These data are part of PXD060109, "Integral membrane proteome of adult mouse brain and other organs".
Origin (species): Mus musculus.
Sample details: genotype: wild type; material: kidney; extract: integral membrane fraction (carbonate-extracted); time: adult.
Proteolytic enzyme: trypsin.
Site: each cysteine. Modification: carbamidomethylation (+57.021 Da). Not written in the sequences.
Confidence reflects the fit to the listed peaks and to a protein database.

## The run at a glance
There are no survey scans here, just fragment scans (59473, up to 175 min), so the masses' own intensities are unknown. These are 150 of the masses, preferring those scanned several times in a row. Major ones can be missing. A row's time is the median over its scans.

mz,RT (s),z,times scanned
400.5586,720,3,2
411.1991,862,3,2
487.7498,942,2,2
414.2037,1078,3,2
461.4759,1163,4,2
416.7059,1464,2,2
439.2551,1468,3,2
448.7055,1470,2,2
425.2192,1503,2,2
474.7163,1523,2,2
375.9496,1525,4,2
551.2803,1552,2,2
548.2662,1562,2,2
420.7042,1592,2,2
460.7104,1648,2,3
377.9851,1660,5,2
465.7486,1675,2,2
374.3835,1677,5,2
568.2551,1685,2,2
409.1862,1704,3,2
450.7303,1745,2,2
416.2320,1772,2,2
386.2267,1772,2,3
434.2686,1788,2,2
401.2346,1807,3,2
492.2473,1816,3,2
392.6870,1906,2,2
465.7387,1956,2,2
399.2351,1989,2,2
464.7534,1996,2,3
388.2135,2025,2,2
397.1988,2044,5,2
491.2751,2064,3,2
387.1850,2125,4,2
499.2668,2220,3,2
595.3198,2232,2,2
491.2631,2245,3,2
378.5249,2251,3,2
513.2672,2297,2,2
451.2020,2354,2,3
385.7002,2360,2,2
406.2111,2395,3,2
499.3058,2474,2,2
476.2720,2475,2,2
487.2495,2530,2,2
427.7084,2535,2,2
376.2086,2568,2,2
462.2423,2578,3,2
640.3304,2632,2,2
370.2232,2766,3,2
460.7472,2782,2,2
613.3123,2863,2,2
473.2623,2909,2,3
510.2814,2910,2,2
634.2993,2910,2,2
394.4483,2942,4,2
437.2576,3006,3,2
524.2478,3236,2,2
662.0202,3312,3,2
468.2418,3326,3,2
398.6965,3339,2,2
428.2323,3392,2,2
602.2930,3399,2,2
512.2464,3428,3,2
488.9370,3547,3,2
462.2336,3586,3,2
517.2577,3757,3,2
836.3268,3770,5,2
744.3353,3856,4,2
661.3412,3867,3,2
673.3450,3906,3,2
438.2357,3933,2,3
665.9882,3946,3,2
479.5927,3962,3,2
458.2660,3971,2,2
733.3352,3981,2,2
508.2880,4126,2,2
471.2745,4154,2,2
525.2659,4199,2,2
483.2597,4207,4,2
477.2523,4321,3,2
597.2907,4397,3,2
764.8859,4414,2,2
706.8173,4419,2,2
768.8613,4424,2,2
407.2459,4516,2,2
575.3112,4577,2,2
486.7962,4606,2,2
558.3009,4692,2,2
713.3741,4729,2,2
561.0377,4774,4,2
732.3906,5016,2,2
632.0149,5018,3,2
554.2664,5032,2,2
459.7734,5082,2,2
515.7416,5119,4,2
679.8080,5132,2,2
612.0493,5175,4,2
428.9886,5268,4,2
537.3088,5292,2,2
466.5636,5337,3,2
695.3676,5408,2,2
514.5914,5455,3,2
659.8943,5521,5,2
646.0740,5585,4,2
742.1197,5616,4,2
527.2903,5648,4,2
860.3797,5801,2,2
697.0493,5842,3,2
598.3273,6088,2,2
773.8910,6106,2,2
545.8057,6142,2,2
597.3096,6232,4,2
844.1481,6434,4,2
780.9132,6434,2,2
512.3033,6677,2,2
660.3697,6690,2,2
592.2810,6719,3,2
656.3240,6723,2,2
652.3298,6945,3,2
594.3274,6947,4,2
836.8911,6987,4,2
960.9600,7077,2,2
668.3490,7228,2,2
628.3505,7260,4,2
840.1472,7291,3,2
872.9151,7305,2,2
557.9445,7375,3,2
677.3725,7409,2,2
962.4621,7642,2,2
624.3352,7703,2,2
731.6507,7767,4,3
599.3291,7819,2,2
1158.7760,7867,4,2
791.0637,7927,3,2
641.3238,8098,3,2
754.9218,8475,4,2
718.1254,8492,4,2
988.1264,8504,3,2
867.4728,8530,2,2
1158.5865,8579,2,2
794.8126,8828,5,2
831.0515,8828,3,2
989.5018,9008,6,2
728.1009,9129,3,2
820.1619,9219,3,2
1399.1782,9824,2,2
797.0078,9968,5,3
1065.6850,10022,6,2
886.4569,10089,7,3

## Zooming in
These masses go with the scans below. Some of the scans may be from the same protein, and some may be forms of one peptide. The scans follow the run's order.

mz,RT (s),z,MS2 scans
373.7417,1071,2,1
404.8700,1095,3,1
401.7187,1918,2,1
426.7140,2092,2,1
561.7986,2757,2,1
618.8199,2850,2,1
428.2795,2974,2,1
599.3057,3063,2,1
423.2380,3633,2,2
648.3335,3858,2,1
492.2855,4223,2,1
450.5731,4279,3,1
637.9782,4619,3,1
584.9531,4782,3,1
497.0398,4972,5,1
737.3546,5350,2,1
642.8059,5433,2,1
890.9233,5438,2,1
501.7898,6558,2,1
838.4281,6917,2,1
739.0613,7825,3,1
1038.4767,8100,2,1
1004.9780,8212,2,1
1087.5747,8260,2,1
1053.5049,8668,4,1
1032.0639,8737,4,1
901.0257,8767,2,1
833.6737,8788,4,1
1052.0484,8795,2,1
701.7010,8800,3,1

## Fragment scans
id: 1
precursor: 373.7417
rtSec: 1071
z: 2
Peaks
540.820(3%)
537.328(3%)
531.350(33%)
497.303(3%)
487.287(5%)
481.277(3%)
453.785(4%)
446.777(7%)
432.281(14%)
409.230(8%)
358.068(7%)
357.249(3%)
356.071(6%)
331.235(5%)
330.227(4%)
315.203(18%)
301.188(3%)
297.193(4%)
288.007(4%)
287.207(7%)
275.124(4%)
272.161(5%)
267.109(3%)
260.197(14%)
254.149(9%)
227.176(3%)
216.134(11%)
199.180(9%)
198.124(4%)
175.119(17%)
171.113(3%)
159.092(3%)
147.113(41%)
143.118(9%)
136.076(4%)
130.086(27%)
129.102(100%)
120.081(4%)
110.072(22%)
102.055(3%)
Fragment annotation:
| m/z | ion |
|---|---|
| 147.113 | y1 |
| 260.197 | y2 |
| 331.235 | y3 |
| 432.281 | y4 |
| 531.350 | y5 |
| 330.227 | y6^2+ |
| 216.134 | b2 |
| 315.203 | b3 |
| 487.287 | b5 |
| 129.102 | y1-H2O |
| 130.086 | y1-NH3 |
| 198.124 | b2-H2O |
| 297.193 | b3-H2O |
| 287.207 | a3 |
| 254.149 | int VTA-H2O |
| 272.161 | int VTA |
Proposed peptide: SKVTAIK
Est. probability: 99%
Protein: BET1 homolog (Bet1, O35623)

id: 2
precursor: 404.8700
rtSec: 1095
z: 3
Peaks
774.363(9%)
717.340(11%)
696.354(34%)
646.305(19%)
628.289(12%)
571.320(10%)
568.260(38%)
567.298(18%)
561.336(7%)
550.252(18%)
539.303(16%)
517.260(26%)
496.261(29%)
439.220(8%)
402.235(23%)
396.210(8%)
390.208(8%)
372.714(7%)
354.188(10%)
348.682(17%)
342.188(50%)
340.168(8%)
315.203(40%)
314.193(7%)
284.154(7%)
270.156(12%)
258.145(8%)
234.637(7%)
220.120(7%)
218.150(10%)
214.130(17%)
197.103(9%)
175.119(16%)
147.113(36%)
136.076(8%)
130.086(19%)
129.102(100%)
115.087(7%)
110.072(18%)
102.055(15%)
Fragment annotation:
| m/z | ion |
|---|---|
| 147.113 | y1 |
| 218.150 | y2 |
| 315.203 | y3 |
| 402.235 | y4 |
| 517.260 | y5 |
| 646.305 | y6 |
| 717.340 | y7 |
| 774.363 | y8 |
| 214.130 | b2 |
| 342.188 | b3 |
| 496.261 | b5 |
| 567.298 | b6 |
| 284.154 | b6^2+ |
| 129.102 | y1-H2O |
| 130.086 | y1-NH3 |
| 628.289 | y6-H2O |
| 197.103 | b2-NH3 |
| 314.193 | a3 |
| 539.303 | a6 |
| 102.055 | imm. E |
Proposed peptide: GRQPGAEDSPAK
Est. probability: 99%
Protein: Sphingosine-1-phosphate phosphatase 1 (Sgpp1, Q9JI99)

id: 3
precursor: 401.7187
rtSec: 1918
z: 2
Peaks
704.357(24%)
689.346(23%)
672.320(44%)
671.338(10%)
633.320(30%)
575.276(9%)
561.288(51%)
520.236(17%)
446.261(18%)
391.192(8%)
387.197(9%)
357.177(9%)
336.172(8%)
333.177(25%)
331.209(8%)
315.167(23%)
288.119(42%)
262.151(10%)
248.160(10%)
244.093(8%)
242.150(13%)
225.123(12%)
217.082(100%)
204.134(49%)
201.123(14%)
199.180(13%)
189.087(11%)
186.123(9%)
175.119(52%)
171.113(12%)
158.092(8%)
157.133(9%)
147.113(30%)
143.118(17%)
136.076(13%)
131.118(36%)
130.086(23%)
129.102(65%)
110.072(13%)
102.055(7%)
Fragment annotation:
| m/z | ion |
|---|---|
| 147.113 | y1 |
| 204.134 | y2 |
| 333.177 | y3 |
| 446.261 | y4 |
| 561.288 | y5 |
| 689.346 | y6 |
| 242.150 | b2 |
| 357.177 | b3 |
| 129.102 | y1-H2O |
| 130.086 | y1-NH3 |
| 186.123 | y2-H2O |
| 315.167 | y3-H2O |
| 671.338 | y6-H2O |
| 672.320 | y6-NH3 |
| 336.172 | y6-H2O^2+ |
| 225.123 | b2-NH3 |
| 102.055 | imm. E |
Proposed peptide: LQDIEGK
Est. probability: 99%
Protein: Cytochrome P450 20A1 (Cyp20a1, Q8BKE6)

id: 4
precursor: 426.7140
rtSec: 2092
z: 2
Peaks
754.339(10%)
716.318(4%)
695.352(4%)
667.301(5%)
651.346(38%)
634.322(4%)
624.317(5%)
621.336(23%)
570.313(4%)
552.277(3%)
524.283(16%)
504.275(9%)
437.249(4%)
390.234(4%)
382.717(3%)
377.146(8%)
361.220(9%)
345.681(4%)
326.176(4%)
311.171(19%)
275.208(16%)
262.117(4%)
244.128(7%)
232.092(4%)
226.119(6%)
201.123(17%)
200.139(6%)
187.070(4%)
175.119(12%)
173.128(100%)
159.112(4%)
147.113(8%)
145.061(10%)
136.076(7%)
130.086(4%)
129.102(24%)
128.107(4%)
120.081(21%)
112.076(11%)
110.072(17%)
Fragment annotation: -
Proposed peptide: none found

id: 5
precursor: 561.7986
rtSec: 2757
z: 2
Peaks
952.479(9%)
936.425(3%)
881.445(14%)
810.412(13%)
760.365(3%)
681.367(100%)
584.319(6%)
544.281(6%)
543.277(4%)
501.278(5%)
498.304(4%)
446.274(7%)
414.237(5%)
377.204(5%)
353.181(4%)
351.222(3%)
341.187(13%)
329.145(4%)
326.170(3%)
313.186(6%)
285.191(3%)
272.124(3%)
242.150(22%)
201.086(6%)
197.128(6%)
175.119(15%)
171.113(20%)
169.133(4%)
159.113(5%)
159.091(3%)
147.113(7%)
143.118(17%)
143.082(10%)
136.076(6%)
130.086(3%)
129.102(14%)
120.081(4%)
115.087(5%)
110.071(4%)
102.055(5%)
Fragment annotation:
| m/z | ion |
|---|---|
| 175.119 | y1 |
| 584.319 | y6 |
| 681.367 | y7 |
| 341.187 | y7^2+ |
| 810.412 | y8 |
| 881.445 | y9 |
| 952.479 | y10 |
| 171.113 | b2 |
| 242.150 | b3 |
| 313.186 | b4 |
| 143.118 | a2 |
| 285.191 | a4 |
| 115.087 | int AA-CO |
| 143.082 | int AA |
| 201.086 | int AE |
| 272.124 | int AAE |
| 353.181 | int PGPT |
| 102.055 | imm. E |
Proposed peptide: GLAAEPGPTGPR
Est. probability: 99%
Protein: Sphingosine-1-phosphate phosphatase 1 (Sgpp1, Q9JI99)

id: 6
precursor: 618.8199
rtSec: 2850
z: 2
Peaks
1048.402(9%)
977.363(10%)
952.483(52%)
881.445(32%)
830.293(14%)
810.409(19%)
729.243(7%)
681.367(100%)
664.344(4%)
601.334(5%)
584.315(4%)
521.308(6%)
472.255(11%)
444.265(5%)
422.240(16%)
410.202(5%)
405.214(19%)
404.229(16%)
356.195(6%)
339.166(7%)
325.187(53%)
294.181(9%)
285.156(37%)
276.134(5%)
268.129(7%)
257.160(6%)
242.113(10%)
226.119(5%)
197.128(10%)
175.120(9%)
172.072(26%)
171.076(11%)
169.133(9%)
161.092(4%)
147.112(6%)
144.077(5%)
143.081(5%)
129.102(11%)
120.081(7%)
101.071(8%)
Compared with scan 5, the neutral mass is about 114.04 Da heavier. Recurring here: that scan's y1, y6, y7, y8, y9 and y10. Shifted by that mass: scan 5's b2 to 285.156 (b3 here), b3 to 356.195 (b4 here).
Fragment annotation:
| m/z | ion |
|---|---|
| 175.120 | y1 |
| 584.315 | y6 |
| 681.367 | y7 |
| 810.409 | y8 |
| 881.445 | y9 |
| 952.483 | y10 |
| 172.072 | b2 |
| 285.156 | b3 |
| 356.195 | b4 |
| 664.344 | y7-NH3 |
| 268.129 | b3-NH3 |
| 339.166 | b4-NH3 |
| 410.202 | b5-NH3 |
| 144.077 | a2 |
| 257.160 | a3 |
| 143.081 | int AA |
Proposed peptide: NGLAAEPGPTGPR
Est. probability: 99%
Protein: Sphingosine-1-phosphate phosphatase 1 (Sgpp1, Q9JI99)

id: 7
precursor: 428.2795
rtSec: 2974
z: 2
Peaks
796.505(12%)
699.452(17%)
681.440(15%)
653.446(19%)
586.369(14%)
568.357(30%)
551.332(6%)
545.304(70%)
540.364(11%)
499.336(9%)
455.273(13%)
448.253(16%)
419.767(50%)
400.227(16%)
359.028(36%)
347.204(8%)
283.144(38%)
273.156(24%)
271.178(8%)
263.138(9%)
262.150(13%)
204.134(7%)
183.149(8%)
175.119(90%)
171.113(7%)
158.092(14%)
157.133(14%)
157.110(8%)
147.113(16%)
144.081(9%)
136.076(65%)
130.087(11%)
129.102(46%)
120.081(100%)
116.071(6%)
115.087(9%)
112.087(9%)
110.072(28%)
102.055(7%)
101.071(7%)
Fragment annotation:
| m/z | ion |
|---|---|
| 175.119 | y1 |
| 586.369 | y5 |
| 699.452 | y6 |
| 455.273 | b4 |
| 568.357 | b5 |
| 681.440 | b6 |
| 157.110 | y1-H2O |
| 158.092 | y1-NH3 |
| 271.178 | y2-NH3 |
| 551.332 | b5-NH3 |
| 540.364 | a5 |
| 653.446 | a6 |
| 419.767 | p-NH3^2+ |
| 112.087 | imm. R-NH3 |
Proposed peptide: RLANLIR
Est. probability: 99%
Protein: GPI-anchor transamidase component PIGT (Pigt, Q8BXQ2)

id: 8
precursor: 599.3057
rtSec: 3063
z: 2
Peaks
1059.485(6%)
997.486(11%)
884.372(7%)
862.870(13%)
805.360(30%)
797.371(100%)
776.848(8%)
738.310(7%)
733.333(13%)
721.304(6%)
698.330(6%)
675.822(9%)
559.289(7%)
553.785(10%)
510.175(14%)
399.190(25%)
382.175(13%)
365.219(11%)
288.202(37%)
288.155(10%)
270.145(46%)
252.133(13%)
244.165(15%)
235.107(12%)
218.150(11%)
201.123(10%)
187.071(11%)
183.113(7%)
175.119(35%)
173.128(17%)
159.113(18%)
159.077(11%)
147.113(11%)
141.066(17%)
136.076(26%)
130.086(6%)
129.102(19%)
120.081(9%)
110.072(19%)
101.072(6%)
Fragment annotation:
| m/z | ion |
|---|---|
| 175.119 | y1 |
| 288.202 | y2 |
| 797.371 | y6 |
| 399.190 | y6^2+ |
| 997.486 | y8 |
| 201.123 | b2 |
| 288.155 | b3 |
| 183.113 | b2-H2O |
| 270.145 | b3-H2O |
| 173.128 | a2 |
| 510.175 | int PCHD |
| 110.072 | imm. H |
Proposed peptide: LSSIPCHDIR
Est. probability: 99%
Protein: Sphingosine-1-phosphate phosphatase 1 (Sgpp1, Q9JI99)

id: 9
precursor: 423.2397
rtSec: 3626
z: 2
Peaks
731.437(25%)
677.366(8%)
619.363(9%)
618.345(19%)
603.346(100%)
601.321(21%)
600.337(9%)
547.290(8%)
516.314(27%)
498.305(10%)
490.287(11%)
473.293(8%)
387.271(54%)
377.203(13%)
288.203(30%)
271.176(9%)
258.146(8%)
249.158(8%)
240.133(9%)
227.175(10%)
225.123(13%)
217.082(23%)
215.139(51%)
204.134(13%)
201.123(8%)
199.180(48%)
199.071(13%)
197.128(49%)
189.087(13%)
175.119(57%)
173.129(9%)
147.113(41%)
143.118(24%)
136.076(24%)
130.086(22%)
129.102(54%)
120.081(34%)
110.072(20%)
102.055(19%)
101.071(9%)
Fragment annotation:
| m/z | ion |
|---|---|
| 175.119 | y1 |
| 288.203 | y2 |
| 387.271 | y3 |
| 516.314 | y4 |
| 603.346 | y5 |
| 271.176 | y2-NH3 |
| 498.305 | y4-H2O |
| 225.123 | b2-H2O |
| 102.055 | a1 |
| 215.139 | a2 |
Proposed peptide: ELSEVLR
Est. probability: 50%
Also possible: ELSEVIR (confidence 50%)
These differ only by I and L, which have the same mass.
Protein: B-cell CLL/lymphoma 9-like protein (Bcl9l, Q67FY2) (or a close relative)

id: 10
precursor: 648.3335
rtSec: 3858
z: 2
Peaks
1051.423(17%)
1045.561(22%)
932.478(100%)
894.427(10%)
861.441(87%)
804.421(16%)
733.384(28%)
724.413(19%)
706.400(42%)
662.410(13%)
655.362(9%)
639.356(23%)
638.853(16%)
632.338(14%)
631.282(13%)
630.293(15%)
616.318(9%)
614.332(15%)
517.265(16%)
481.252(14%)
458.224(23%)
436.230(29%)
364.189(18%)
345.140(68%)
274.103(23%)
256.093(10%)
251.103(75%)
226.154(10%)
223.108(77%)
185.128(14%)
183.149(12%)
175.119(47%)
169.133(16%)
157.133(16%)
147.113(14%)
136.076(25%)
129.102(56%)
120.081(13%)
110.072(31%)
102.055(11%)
Fragment annotation:
| m/z | ion |
|---|---|
| 175.119 | y1 |
| 632.338 | y5 |
| 733.384 | y6 |
| 804.421 | y7 |
| 861.441 | y8 |
| 932.478 | y9 |
| 1045.561 | y10 |
| 251.103 | b2 |
| 364.189 | b3 |
| 614.332 | y5-H2O |
| 458.224 | y9-NH3^2+ |
| 223.108 | a2 |
| 157.133 | int IA-CO |
| 185.128 | int IA |
| 102.055 | imm. E |
| 136.076 | imm. Y |
Proposed peptide: SYIAGATSLQER
Est. probability: 99%
Protein: Major facilitator superfamily domain-containing protein 8 (Mfsd8, Q8BH31)

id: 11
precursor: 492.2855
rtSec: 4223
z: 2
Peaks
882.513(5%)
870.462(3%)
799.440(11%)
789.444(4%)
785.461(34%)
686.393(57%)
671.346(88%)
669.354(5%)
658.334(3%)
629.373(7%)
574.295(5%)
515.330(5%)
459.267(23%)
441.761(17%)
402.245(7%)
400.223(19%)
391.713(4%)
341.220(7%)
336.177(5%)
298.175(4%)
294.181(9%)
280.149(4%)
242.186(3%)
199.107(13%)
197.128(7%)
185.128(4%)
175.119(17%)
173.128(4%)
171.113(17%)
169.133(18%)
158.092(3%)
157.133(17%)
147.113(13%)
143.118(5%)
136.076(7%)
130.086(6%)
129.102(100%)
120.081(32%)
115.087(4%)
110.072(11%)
Fragment annotation:
| m/z | ion |
|---|---|
| 175.119 | y1 |
| 402.245 | y3 |
| 515.330 | y4 |
| 629.373 | y5 |
| 686.393 | y6 |
| 785.461 | y7 |
| 882.513 | y8 |
| 441.761 | y8^2+ |
| 199.107 | b2 |
| 298.175 | b3 |
| 158.092 | y1-NH3 |
| 171.113 | a2 |
| 341.220 | int NLL |
Proposed peptide: TPVGNLLNR
Est. probability: 99%
Protein: ATP-binding cassette sub-family C member 6 (Abcc6, Q9R1S7)

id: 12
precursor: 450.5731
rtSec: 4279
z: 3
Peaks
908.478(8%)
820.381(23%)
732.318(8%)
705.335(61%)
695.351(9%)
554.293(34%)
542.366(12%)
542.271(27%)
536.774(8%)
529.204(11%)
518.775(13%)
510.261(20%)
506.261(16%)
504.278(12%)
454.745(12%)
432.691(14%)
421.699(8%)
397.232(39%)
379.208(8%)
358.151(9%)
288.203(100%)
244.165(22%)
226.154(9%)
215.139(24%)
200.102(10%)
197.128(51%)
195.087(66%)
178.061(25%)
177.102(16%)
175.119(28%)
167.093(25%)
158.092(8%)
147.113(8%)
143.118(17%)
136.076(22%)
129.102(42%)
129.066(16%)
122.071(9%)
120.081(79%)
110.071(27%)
Fragment annotation: -
Proposed peptide: not identified

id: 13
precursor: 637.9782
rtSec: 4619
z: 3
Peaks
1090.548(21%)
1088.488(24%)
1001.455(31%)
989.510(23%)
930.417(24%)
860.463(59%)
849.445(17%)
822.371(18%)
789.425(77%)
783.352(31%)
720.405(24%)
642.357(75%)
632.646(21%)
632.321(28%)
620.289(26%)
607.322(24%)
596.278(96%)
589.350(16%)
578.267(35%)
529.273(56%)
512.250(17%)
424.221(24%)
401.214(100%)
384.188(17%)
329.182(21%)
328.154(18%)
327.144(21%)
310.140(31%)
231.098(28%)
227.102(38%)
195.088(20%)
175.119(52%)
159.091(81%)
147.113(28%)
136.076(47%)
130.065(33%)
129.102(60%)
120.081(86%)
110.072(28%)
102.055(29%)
Fragment annotation:
| m/z | ion |
|---|---|
| 175.119 | y1 |
| 401.214 | y3 |
| 529.273 | y4 |
| 642.357 | y5 |
| 789.425 | y6 |
| 860.463 | y7 |
| 989.510 | y8 |
| 1090.548 | y9 |
| 195.088 | b2 |
| 596.278 | b7 |
| 822.371 | b9 |
| 384.188 | y3-NH3 |
| 512.250 | y4-NH3 |
| 578.267 | b7-H2O |
| 227.102 | int PE |
| 231.098 | int ET |
| 102.055 | imm. E |
| 110.072 | imm. H |
| 120.081 | imm. F |
Proposed peptide: GHSSVGAPETEAFLQPER
Est. probability: 99%
Protein: ATP-binding cassette sub-family C member 6 (Abcc6, Q9R1S7)
Apparently also in the isolation window: WSAFYEEQSK (2+, m/z 637.79): y1 147.113, y5 620.289, y6 783.352, y7 930.417, y8 1001.455, y9 1088.488

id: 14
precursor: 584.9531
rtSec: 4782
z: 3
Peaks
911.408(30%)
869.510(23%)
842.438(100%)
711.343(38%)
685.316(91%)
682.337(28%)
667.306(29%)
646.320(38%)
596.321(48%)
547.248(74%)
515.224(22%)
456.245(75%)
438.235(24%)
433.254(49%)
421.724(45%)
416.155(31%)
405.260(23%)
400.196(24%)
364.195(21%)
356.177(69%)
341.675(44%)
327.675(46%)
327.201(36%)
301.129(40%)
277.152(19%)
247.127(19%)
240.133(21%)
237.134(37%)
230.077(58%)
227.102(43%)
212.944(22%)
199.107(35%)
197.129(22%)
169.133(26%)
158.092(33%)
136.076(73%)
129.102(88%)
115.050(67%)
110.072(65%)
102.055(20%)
Fragment annotation:
| m/z | ion |
|---|---|
| 247.127 | y2 |
| 547.248 | y4 |
| 646.320 | y5 |
| 842.438 | y7 |
| 421.724 | y7^2+ |
| 115.050 | b2 |
| 230.077 | b3 |
| 685.316 | b7 |
| 911.408 | b9 |
| 364.195 | y6-H2O^2+ |
| 667.306 | b7-H2O |
| 169.133 | int PV-CO |
| 197.129 | int PV |
| 199.107 | int PT |
| 227.102 | int EP |
| 237.134 | int VH |
| 301.129 | int HY |
| 327.201 | int PTK |
| 400.196 | int VHY |
| 416.155 | int HYD |
| 433.254 | int PVVH |
| 456.245 | int PTKE |
| 515.224 | int VHYD |
| 596.321 | int PVVHY |
| 682.337 | int PTKEPE |
| 711.343 | int PVVHYD |
| 102.055 | imm. E |
| 110.072 | imm. H |
| 136.076 | imm. Y |
Proposed peptide: GGDPTKEPEPVVHYDI
Est. probability: 90%
Protein: NADH dehydrogenase [ubiquinone] 1 beta subcomplex subunit 8, mitochondrial (Ndufb8, Q9D6J5)

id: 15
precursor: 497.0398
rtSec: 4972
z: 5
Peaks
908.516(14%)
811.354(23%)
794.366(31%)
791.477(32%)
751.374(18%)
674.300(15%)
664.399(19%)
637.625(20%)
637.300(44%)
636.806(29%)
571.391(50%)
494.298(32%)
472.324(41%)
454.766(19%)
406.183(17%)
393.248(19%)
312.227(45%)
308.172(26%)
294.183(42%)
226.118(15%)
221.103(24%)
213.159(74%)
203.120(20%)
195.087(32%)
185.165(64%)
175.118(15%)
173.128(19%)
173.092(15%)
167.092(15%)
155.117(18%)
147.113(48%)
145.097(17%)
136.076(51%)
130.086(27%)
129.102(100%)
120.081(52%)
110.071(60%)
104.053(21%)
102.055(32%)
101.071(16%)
Fragment annotation:
| m/z | ion |
|---|---|
| 147.113 | y1 |
| 794.366 | y12^2+ |
| 213.159 | b2 |
| 312.227 | b3 |
| 129.102 | y1-H2O |
| 130.086 | y1-NH3 |
| 185.165 | a2 |
| 102.055 | imm. E |
| 104.053 | imm. M |
| 110.071 | imm. H |
| 136.076 | imm. Y |
Proposed peptide: VLVMEGAGHPCYLDKPDEWHK
Est. probability: 90%
Protein: Putative protein-lysine deacylase ABHD14B (Abhd14b, Q8VCR7)

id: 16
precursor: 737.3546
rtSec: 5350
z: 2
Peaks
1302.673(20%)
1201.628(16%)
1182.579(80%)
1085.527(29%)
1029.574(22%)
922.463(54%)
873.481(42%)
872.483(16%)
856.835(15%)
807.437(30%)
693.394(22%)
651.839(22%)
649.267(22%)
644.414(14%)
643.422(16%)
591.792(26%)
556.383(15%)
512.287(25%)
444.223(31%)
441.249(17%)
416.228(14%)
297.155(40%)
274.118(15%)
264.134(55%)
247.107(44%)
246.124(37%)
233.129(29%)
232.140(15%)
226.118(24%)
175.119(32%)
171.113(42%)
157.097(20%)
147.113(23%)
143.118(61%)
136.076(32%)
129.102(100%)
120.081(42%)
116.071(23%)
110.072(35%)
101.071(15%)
Fragment annotation:
| m/z | ion |
|---|---|
| 175.119 | y1 |
| 693.394 | y5 |
| 807.437 | y6 |
| 922.463 | y7 |
| 1085.527 | y8 |
| 1182.579 | y9 |
| 591.792 | y9^2+ |
| 274.118 | b2-H2O |
| 649.267 | b5-H2O |
| 101.071 | a1 |
| 264.134 | a2 |
| 136.076 | imm. Y |
Proposed peptide: QYPYN(+0.98)NLYLER
Est. probability: 95%
Protein: NADH dehydrogenase [ubiquinone] 1 beta subcomplex subunit 8, mitochondrial (Ndufb8, Q9D6J5)

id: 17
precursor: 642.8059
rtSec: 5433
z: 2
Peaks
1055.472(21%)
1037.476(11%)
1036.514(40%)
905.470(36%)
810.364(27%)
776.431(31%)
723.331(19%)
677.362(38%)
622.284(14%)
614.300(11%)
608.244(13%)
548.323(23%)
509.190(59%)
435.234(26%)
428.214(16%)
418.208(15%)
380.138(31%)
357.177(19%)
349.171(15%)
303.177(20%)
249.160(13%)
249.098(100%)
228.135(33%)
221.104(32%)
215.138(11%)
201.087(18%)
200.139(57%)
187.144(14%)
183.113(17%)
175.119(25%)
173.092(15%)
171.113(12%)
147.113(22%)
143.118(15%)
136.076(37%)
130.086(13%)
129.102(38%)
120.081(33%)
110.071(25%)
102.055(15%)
Fragment annotation:
| m/z | ion |
|---|---|
| 175.119 | y1 |
| 435.234 | y3 |
| 548.323 | y4 |
| 677.362 | y5 |
| 776.431 | y6 |
| 905.470 | y7 |
| 1036.514 | y8 |
| 249.098 | b2 |
| 380.138 | b3 |
| 608.244 | b5 |
| 418.208 | y3-NH3 |
| 221.104 | a2 |
| 102.055 | imm. E |
| 110.071 | imm. H |
| 136.076 | imm. Y |
Proposed peptide: (-17.03)-QHMEVELPYR
Est. probability: 99%
Protein: Sphingosine-1-phosphate phosphatase 1 (Sgpp1, Q9JI99)
Apparently also in the isolation window: NLEAVETLGSTSTICSDK (3+, m/z 642.31): y1 147.113, b2 228.135, y3 349.171, b3 357.177, b4 428.214, y5 622.284, y6 723.331, y7 810.364, y10 1055.472

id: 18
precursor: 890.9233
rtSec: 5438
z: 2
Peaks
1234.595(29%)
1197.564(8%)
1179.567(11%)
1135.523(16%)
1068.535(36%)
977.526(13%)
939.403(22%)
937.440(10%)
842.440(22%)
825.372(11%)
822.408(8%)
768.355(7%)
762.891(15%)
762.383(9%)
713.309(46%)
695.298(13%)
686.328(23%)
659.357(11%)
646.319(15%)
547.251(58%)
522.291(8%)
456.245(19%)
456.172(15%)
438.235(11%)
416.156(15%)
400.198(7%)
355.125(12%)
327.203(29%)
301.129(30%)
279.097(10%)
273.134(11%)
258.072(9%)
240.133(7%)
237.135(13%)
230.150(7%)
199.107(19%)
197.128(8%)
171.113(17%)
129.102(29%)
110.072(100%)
Against scan 14, this peptide measures about 27.99 Da heavier. Recurring here: scan 14's y4, y5 and y7. Shifted by that mass: scan 14's b3 to 258.072, b7 to 713.309, b9 to 939.403.
Fragment annotation:
| m/z | ion |
|---|---|
| 547.251 | y4 |
| 646.319 | y5 |
| 842.440 | y7 |
| 1068.535 | y9 |
| 762.383 | y13^2+ |
| 258.072 | b3 |
| 355.125 | b4 |
| 456.172 | b5 |
| 713.309 | b7 |
| 939.403 | b9 |
| 1135.523 | b11 |
| 1234.595 | b12 |
| 686.328 | b13^2+ |
| 825.372 | b15^2+ |
| 1179.567 | y10-H2O |
| 695.298 | b7-H2O |
| 171.113 | int PT-CO |
| 197.128 | int PV |
| 199.107 | int PT |
| 230.150 | int TK |
| 237.135 | int VH |
| 273.134 | int HY-CO |
| 279.097 | int YD |
| 301.129 | int HY |
| 327.203 | int PTK |
| 400.198 | int VHY |
| 416.156 | int HYD |
| 456.245 | int PTKE |
| 522.291 | int PEPVV |
| 110.072 | imm. H |
| 762.891 | y13^2+ iso1 |
Proposed peptide: (+27.99)-GGDPTKEPEPVVHYDI
Est. probability: 85%
Protein: NADH dehydrogenase [ubiquinone] 1 beta subcomplex subunit 8, mitochondrial (Ndufb8, Q9D6J5)

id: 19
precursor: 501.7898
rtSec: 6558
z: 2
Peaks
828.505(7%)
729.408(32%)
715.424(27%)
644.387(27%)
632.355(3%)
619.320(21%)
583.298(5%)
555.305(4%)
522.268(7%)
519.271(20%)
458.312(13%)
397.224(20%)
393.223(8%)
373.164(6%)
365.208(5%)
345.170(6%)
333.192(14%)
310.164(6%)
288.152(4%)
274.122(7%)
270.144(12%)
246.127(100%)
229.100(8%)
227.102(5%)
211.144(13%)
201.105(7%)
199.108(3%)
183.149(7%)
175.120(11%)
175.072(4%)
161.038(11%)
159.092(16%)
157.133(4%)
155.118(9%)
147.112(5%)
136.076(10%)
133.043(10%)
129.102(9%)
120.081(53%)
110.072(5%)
Fragment annotation:
| m/z | ion |
|---|---|
| 175.120 | y1 |
| 458.312 | y4 |
| 644.387 | y5 |
| 715.424 | y6 |
| 828.505 | y7 |
| 175.072 | b2 |
| 288.152 | b3 |
| 270.144 | b3-H2O |
| 159.092 | imm. W |
Proposed peptide: SSLAWGLLR
Est. probability: 99%
Protein: ATP-binding cassette sub-family C member 6 (Abcc6, Q9R1S7)

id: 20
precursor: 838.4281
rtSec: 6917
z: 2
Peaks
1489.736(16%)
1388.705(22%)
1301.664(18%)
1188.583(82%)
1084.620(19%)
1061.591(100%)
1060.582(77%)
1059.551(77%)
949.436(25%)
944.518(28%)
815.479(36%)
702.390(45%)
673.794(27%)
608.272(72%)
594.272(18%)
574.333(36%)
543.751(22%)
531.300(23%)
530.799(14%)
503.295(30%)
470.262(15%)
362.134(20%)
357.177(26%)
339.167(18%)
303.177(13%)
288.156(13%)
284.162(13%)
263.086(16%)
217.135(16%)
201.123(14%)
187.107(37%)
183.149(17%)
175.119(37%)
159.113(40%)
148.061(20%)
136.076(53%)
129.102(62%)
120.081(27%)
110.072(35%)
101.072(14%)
Fragment annotation:
| m/z | ion |
|---|---|
| 175.119 | y1 |
| 303.177 | y2 |
| 503.295 | y4 |
| 574.333 | y5 |
| 702.390 | y6 |
| 815.479 | y7 |
| 944.518 | y8 |
| 1059.551 | y9 |
| 1188.583 | y10 |
| 1301.664 | y11 |
| 1388.705 | y12 |
| 1489.736 | y13 |
| 187.107 | b2 |
| 288.156 | b3 |
| 357.177 | b4-H2O |
| 470.262 | b5-H2O |
| 159.113 | a2 |
| 201.123 | int VT |
| 101.072 | imm. Q |
Proposed peptide: SVTSLEDELQASIQR
Est. probability: 99%
Protein: Sideroflexin-1 (Sfxn1, Q99JR1)

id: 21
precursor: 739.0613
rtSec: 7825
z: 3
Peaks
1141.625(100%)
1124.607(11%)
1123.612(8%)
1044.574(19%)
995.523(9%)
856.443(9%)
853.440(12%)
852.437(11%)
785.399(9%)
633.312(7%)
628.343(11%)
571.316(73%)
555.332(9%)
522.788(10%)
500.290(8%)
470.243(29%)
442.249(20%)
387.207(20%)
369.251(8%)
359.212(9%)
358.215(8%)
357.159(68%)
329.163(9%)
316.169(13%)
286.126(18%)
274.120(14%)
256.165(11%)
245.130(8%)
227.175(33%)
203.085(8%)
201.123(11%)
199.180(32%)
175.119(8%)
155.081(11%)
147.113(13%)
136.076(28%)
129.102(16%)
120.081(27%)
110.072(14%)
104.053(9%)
Fragment annotation: -
Proposed peptide: unknown

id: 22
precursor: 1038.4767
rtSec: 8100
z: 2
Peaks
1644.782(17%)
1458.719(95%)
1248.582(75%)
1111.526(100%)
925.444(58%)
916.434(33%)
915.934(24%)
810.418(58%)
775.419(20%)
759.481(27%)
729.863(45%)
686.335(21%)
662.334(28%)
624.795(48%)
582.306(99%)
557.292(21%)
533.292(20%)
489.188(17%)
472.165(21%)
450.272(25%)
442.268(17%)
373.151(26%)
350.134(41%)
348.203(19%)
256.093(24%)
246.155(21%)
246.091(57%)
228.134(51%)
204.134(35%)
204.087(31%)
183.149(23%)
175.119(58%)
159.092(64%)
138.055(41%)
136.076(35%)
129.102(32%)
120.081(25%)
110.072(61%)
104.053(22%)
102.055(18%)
Fragment annotation:
| m/z | ion |
|---|---|
| 175.119 | y1 |
| 582.306 | y4 |
| 810.418 | y6 |
| 925.444 | y7 |
| 1111.526 | y8 |
| 1248.582 | y9 |
| 624.795 | y9^2+ |
| 1458.719 | y11 |
| 729.863 | y11^2+ |
| 1644.782 | y13 |
| 915.934 | y14^2+ |
| 246.091 | b2 |
| 489.188 | b4 |
| 472.165 | b4-NH3 |
| 348.203 | int PIH |
| 373.151 | int WGE |
| 102.055 | imm. E |
| 104.053 | imm. M |
| 110.072 | imm. H |
| 136.076 | imm. Y |
| 159.092 | imm. W |
| 916.434 | y14^2+ iso1 |
Proposed peptide: MNWGEPIHWDLDMYIR
Est. probability: 99%
Protein: NADH dehydrogenase [ubiquinone] 1 beta subcomplex subunit 8, mitochondrial (Ndufb8, Q9D6J5)

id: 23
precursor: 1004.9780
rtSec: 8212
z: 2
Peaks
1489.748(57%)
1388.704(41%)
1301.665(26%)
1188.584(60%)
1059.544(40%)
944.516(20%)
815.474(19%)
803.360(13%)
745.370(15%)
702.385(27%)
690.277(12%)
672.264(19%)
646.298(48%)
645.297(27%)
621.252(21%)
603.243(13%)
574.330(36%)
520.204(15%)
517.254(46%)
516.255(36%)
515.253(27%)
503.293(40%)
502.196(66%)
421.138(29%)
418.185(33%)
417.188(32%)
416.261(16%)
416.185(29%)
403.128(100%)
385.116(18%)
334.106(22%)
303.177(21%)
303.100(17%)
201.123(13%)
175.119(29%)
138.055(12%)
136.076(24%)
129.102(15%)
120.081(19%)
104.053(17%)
Compared with scan 20, this peptide measures about 333.10 Da heavier. Recurring here: that scan's y6, y7, y8, y9, y10, y11, y12 and y13. Moved by the same mass: that scan's b2 to 520.204 (b5 here), b3 to 621.252 (b6 here).
Fragment annotation:
| m/z | ion |
|---|---|
| 175.119 | y1 |
| 303.177 | y2 |
| 416.261 | y3 |
| 503.293 | y4 |
| 574.330 | y5 |
| 702.385 | y6 |
| 815.474 | y7 |
| 944.516 | y8 |
| 1059.544 | y9 |
| 1188.584 | y10 |
| 1301.665 | y11 |
| 1388.704 | y12 |
| 1489.748 | y13 |
| 745.370 | y13^2+ |
| 334.106 | b3 |
| 421.138 | b4 |
| 520.204 | b5 |
| 621.252 | b6 |
| 403.128 | b4-H2O |
| 502.196 | b5-H2O |
| 603.243 | b6-H2O |
| 690.277 | b7-H2O |
| 803.360 | b8-H2O |
| 201.123 | int VT |
| 104.053 | imm. M |
Proposed peptide: (+27.99)-SSMSVTSLEDELQASIQR
Est. probability: 75%
Protein: Sideroflexin-1 (Sfxn1, Q99JR1), if the peptide is right

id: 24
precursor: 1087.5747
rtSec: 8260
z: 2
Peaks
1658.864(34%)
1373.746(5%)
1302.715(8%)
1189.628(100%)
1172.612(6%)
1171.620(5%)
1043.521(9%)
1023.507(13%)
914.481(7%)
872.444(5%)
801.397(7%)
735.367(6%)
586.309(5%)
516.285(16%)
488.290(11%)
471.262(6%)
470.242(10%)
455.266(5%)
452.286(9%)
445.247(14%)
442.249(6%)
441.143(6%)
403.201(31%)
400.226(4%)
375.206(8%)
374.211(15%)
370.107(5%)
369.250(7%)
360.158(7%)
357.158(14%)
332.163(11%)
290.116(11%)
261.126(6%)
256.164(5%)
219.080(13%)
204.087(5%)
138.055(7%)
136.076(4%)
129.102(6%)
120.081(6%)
Fragment annotation:
| m/z | ion |
|---|---|
| 735.367 | y6 |
| 1189.628 | y10 |
| 1302.715 | y11 |
| 1373.746 | y12 |
| 1658.864 | y15 |
| 374.211 | b3 |
| 445.247 | b4 |
| 516.285 | b5 |
| 801.397 | b8 |
| 872.444 | b9 |
| 129.102 | y1-H2O |
| 1171.620 | y10-H2O |
| 1172.612 | y10-NH3 |
| 452.286 | b5-CH4SO |
| 488.290 | a5 |
| 219.080 | int M(+15.99)A |
| 261.126 | int LM(+15.99) |
| 290.116 | int M(+15.99)AA |
| 332.163 | int LM(+15.99)A |
| 357.158 | int APGM |
| 403.201 | int LM(+15.99)AA |
| 455.266 | int IPPF |
| 470.242 | int PGMAI |
| 586.309 | int PPFIM |
| 120.081 | imm. F |
Proposed peptide: ILM(+15.99)AAPGMAIPPFIMNTLEK
Est. probability: 90%
Protein: Sideroflexin-1 (Sfxn1, Q99JR1)

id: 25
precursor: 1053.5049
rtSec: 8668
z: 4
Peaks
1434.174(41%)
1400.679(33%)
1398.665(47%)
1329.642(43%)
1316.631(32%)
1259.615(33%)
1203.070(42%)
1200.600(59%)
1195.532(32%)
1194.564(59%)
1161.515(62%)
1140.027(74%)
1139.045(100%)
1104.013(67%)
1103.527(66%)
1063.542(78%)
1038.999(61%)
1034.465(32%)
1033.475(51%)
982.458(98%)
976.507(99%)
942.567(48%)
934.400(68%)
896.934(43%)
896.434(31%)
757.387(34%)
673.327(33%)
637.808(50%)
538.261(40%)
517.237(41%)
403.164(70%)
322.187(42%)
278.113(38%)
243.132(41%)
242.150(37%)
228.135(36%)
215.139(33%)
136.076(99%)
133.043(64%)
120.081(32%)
Fragment annotation:
| m/z | ion |
|---|---|
| 322.187 | y2 |
| 538.261 | y4 |
| 976.507 | y8 |
| 1063.542 | y9 |
| 1200.600 | y10 |
| 1329.642 | y11 |
| 1400.679 | y12 |
| 757.387 | y13^2+ |
| 896.434 | y15^2+ |
| 982.458 | y17^2+ |
| 1038.999 | y18^2+ |
| 1103.527 | y19^2+ |
| 1139.045 | y20^2+ |
| 1203.070 | y21^2+ |
| 1259.615 | y22^2+ |
| 1316.631 | y23^2+ |
| 243.132 | b2 |
| 403.164 | b3 |
| 934.400 | b8 |
| 1033.475 | b9 |
| 1161.515 | b10 |
| 1194.564 | y21-NH3^2+ |
| 1398.665 | b13-H2O |
| 215.139 | a2 |
| 228.135 | int VQ |
| 242.150 | int QL |
| 278.113 | int YN |
| 120.081 | imm. F |
| 133.043 | imm. C(cam) |
| 136.076 | imm. Y |
| 896.934 | y15^2+ iso1 |
Proposed peptide: LECPFDTAVQLAAYNLQAELGDYDLAEHSPELVSEFR
Est. probability: 99%
Protein: Band 4.1-like protein 5 (Epb41l5, Q8BGS1)

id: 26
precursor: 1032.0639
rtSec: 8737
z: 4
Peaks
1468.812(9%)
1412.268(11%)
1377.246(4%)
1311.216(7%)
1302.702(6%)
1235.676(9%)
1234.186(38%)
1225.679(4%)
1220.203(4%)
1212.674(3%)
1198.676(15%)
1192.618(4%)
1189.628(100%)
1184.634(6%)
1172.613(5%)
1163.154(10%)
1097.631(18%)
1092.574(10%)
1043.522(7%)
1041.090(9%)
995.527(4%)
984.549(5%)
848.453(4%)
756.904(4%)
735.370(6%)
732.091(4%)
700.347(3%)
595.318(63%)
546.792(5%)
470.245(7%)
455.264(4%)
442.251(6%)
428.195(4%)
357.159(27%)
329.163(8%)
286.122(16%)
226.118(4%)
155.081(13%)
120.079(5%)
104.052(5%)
Relative to scan 24, this peptide measures about 1951.09 Da heavier. Recurring here: that scan's y6, y10 and y11.
Fragment annotation:
| m/z | ion |
|---|---|
| 735.370 | y6 |
| 848.453 | y7 |
| 995.527 | y8 |
| 1092.574 | y9 |
| 546.792 | y9^2+ |
| 1189.628 | y10 |
| 595.318 | y10^2+ |
| 1302.702 | y11 |
| 1184.634 | b12 |
| 756.904 | b15^2+ |
| 984.549 | b19^2+ |
| 1041.090 | b20^2+ |
| 1097.631 | b21^2+ |
| 732.091 | b21^3+ |
| 1163.154 | b22^2+ |
| 1198.676 | b23^2+ |
| 1234.186 | b24^2+ |
| 1311.216 | b26^2+ |
| 1412.268 | b28^2+ |
| 1468.812 | b29^2+ |
| 1172.613 | y10-NH3 |
| 1192.618 | y22-NH3^2+ |
| 1225.679 | b24-NH3^2+ |
| 155.081 | int PG |
| 226.118 | int APG |
| 286.122 | int PGM |
| 357.159 | int APGM |
| 455.264 | int IPPF |
| 470.245 | int PGMAI |
| 700.347 | int PPFIMN |
| 104.052 | imm. M |
| 120.079 | imm. F |
Proposed peptide: LGESTNAAKQAITQVVISRILMAAPGMAIPPFIMNTLEK
Est. probability: 90%
Protein: Sideroflexin-1 (Sfxn1, Q99JR1)

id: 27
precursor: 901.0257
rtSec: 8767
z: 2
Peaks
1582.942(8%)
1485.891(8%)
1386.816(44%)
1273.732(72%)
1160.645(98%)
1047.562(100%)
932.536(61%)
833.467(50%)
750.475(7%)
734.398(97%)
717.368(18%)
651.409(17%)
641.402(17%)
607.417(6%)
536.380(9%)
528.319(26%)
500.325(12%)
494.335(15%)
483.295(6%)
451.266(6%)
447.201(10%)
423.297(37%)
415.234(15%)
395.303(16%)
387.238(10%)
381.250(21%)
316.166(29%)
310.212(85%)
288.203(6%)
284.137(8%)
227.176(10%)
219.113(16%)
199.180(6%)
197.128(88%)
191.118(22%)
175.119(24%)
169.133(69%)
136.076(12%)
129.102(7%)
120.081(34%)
Fragment annotation:
| m/z | ion |
|---|---|
| 175.119 | y1 |
| 288.203 | y2 |
| 451.266 | y3 |
| 734.398 | y5 |
| 833.467 | y6 |
| 932.536 | y7 |
| 1047.562 | y8 |
| 1160.645 | y9 |
| 1273.732 | y10 |
| 1386.816 | y11 |
| 1485.891 | y12 |
| 1582.942 | y13 |
| 219.113 | b2 |
| 316.166 | b3 |
| 415.234 | b4 |
| 528.319 | b5 |
| 641.402 | b6 |
| 717.368 | y5-NH3 |
| 191.118 | a2 |
| 387.238 | a4 |
| 500.325 | a5 |
| 169.133 | int PV-CO |
| 197.128 | int PV |
| 199.180 | int LL-CO |
| 227.176 | int LL |
| 284.137 | int PW |
| 310.212 | int PVL |
| 423.297 | int PVLL |
| 447.201 | int PWY |
| 536.380 | int PVLLL |
| 651.409 | int PVLLLD |
| 120.081 | imm. F |
| 136.076 | imm. Y |
Proposed peptide: AFPVLLLDVVPWYLR
Est. probability: 99%
Protein: GPI-anchor transamidase component PIGT (Pigt, Q8BXQ2)

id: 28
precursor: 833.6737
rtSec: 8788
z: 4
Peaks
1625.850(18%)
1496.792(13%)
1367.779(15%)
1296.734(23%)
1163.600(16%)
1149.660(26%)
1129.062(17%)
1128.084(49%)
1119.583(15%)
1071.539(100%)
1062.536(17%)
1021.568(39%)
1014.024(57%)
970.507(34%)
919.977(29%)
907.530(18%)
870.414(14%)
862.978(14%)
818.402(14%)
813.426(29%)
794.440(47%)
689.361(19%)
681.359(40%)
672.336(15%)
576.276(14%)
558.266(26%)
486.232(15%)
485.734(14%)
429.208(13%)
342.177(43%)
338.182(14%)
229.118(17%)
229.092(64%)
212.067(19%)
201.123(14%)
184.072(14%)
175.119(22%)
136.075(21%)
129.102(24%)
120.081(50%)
Fragment annotation:
| m/z | ion |
|---|---|
| 175.119 | y1 |
| 338.182 | y2 |
| 681.359 | y5 |
| 794.440 | y6 |
| 907.530 | y7 |
| 1021.568 | y8 |
| 1149.660 | y9 |
| 1296.734 | y10 |
| 1367.779 | y11 |
| 1496.792 | y12 |
| 1625.850 | y13 |
| 813.426 | y13^2+ |
| 919.977 | y15^2+ |
| 970.507 | y16^2+ |
| 1014.024 | y17^2+ |
| 1071.539 | y18^2+ |
| 1128.084 | y19^2+ |
| 1163.600 | y20^2+ |
| 229.092 | b2 |
| 342.177 | b3 |
| 429.208 | b4 |
| 576.276 | b5 |
| 689.361 | b6 |
| 818.402 | b7 |
| 1062.536 | y18-H2O^2+ |
| 212.067 | b2-NH3 |
| 558.266 | b5-H2O |
| 672.336 | b6-NH3 |
| 201.123 | int LS |
| 229.118 | int LD |
| 120.081 | imm. F |
| 136.075 | imm. Y |
Proposed peptide: NNLSFIETSALDSTNVEEAFKNILTEIYR
Est. probability: 99%
Protein: Ras-related protein Rab-11B (Rab11b, P46638)

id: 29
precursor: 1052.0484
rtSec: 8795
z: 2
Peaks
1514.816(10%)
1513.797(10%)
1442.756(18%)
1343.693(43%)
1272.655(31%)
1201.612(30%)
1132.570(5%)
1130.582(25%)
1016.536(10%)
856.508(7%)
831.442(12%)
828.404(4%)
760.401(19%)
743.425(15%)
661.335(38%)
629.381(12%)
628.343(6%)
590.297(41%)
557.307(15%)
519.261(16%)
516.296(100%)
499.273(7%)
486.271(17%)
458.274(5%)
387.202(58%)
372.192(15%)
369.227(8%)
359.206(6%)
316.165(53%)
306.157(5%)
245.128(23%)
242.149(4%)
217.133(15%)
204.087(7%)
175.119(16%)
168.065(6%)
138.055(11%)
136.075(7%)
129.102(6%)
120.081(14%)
Fragment annotation:
| m/z | ion |
|---|---|
| 175.119 | y1 |
| 306.157 | y2 |
| 516.296 | y4 |
| 629.381 | y5 |
| 743.425 | y6 |
| 856.508 | y7 |
| 1016.536 | y8 |
| 1130.582 | y9 |
| 1201.612 | y10 |
| 1272.655 | y11 |
| 1343.693 | y12 |
| 1442.756 | y13 |
| 1513.797 | y14 |
| 372.192 | b3 |
| 519.261 | b4 |
| 590.297 | b5 |
| 661.335 | b6 |
| 760.401 | b7 |
| 831.442 | b8 |
| 499.273 | y4-NH3 |
| 217.133 | int PF-CO |
| 242.149 | int AAV |
| 245.128 | int PF |
| 316.165 | int PFA |
| 387.202 | int PFAA |
| 486.271 | int PFAAV |
| 557.307 | int PFAAVA |
| 120.081 | imm. F |
Proposed peptide: (+27.99)-FVPFAAVAAANCINIPLMR
Est. probability: 90%
Protein: Sideroflexin-1 (Sfxn1, Q99JR1) (or a close relative)

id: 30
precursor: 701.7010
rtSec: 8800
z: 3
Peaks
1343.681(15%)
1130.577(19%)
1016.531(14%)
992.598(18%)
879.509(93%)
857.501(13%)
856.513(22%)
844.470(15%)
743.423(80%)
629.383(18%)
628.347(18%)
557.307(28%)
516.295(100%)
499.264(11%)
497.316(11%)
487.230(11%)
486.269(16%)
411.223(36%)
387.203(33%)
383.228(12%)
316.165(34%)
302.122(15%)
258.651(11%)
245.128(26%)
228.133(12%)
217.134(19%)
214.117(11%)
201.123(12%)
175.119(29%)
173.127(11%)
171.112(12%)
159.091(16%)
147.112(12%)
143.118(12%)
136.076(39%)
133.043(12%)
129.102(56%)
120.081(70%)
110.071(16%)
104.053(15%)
Fragment annotation:
| m/z | ion |
|---|---|
| 175.119 | y1 |
| 516.295 | y4 |
| 258.651 | y4^2+ |
| 629.383 | y5 |
| 743.423 | y6 |
| 856.513 | y7 |
| 1016.531 | y8 |
| 1130.577 | y9 |
| 1343.681 | y12 |
| 499.264 | y4-NH3 |
| 214.117 | int AAA |
| 316.165 | int PFA |
| 387.203 | int PFAA |
| 486.269 | int PFAAV |
| 557.307 | int PFAAVA |
| 104.053 | imm. M |
| 120.081 | imm. F |
| 133.043 | imm. C(cam) |
Proposed peptide: (+27.99)-FVPFAAVAAANCINIPLMR
Est. probability: 35%
Protein: Sideroflexin-1 (Sfxn1, Q99JR1) (or a close relative), if the peptide is right

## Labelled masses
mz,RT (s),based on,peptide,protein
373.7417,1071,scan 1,SKVTAIK,Bet1
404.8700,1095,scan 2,GRQPGAEDSPAK,Sgpp1
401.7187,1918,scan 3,LQDIEGK,Cyp20a1
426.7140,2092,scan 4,unlabelled,-
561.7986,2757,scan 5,GLAAEPGPTGPR,Sgpp1
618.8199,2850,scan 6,NGLAAEPGPTGPR,Sgpp1
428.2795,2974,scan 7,RLANLIR,Pigt
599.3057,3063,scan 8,LSSIPCHDIR,Sgpp1
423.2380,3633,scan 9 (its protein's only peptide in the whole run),ELSEVLR (I or L uncertain),Bcl9l (or a close relative) (rests on one peptide)
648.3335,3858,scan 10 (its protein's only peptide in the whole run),SYIAGATSLQER,Mfsd8 (rests on one peptide)
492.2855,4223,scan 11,TPVGNLLNR,Abcc6
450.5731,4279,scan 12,unlabelled,-
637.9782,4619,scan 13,GHSSVGAPETEAFLQPER,Abcc6
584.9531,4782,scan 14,GGDPTKEPEPVVHYDI,Ndufb8
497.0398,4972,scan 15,VLVMEGAGHPCYLDKPDEWHK,Abhd14b
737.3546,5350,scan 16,QYPYN(+0.98)NLYLER,Ndufb8
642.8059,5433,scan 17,(-17.03)-QHMEVELPYR,Sgpp1
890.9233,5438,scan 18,(+27.99)-GGDPTKEPEPVVHYDI,Ndufb8
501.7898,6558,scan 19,SSLAWGLLR,Abcc6
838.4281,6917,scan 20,SVTSLEDELQASIQR,Sfxn1
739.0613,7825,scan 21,unlabelled,-
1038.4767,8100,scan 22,MNWGEPIHWDLDMYIR,Ndufb8
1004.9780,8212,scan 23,(+27.99)-SSMSVTSLEDELQASIQR (uncertain),"Sfxn1, if the peptide is right"
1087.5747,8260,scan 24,ILM(+15.99)AAPGMAIPPFIMNTLEK,Sfxn1
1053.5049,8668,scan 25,LECPFDTAVQLAAYNLQAELGDYDLAEHSPELVSEFR,Epb41l5
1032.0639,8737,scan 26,LGESTNAAKQAITQVVISRILMAAPGMAIPPFIMNTLEK,Sfxn1
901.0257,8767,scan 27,AFPVLLLDVVPWYLR,Pigt
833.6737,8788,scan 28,NNLSFIETSALDSTNVEEAFKNILTEIYR,Rab11b
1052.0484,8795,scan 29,(+27.99)-FVPFAAVAAANCINIPLMR,Sfxn1 (or a close relative)
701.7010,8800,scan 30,(+27.99)-FVPFAAVAAANCINIPLMR (only a guess),"Sfxn1 (or a close relative), if the peptide is right"

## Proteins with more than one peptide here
- Scans 2, 5, 6, 8 and 17: 5 peptides of Sphingosine-1-phosphate phosphatase 1 (Sgpp1, Q9JI99). These scans cover residues 57-68, 80-92, 383-392 and 396-405 of its 430 residues.
- Scans 7 and 27: 2 peptides of GPI-anchor transamidase component PIGT (Pigt, Q8BXQ2). These scans cover residues 384-398 and 568-574 of its 582 residues.
- Scans 11, 13 and 19: 3 peptides of ATP-binding cassette sub-family C member 6 (Abcc6, Q9R1S7). These scans cover residues 274-291, 1034-1042 and 1301-1309 of its 1498 residues.
- Scans 14, 16, 18 and 22: 3 peptides of NADH dehydrogenase [ubiquinone] 1 beta subcomplex subunit 8, mitochondrial (Ndufb8, Q9D6J5). These scans cover residues 99-114 and 160-186 of its 186 residues.
- Scans 20, 24, 26 and 29: 4 peptides of Sideroflexin-1 (Sfxn1, Q99JR1). These scans cover residues 179-197, 215-253 and 294-308 of its 322 residues. 1 of the peptides could also come from a close relative. Scans 23 and 30 may belong here too.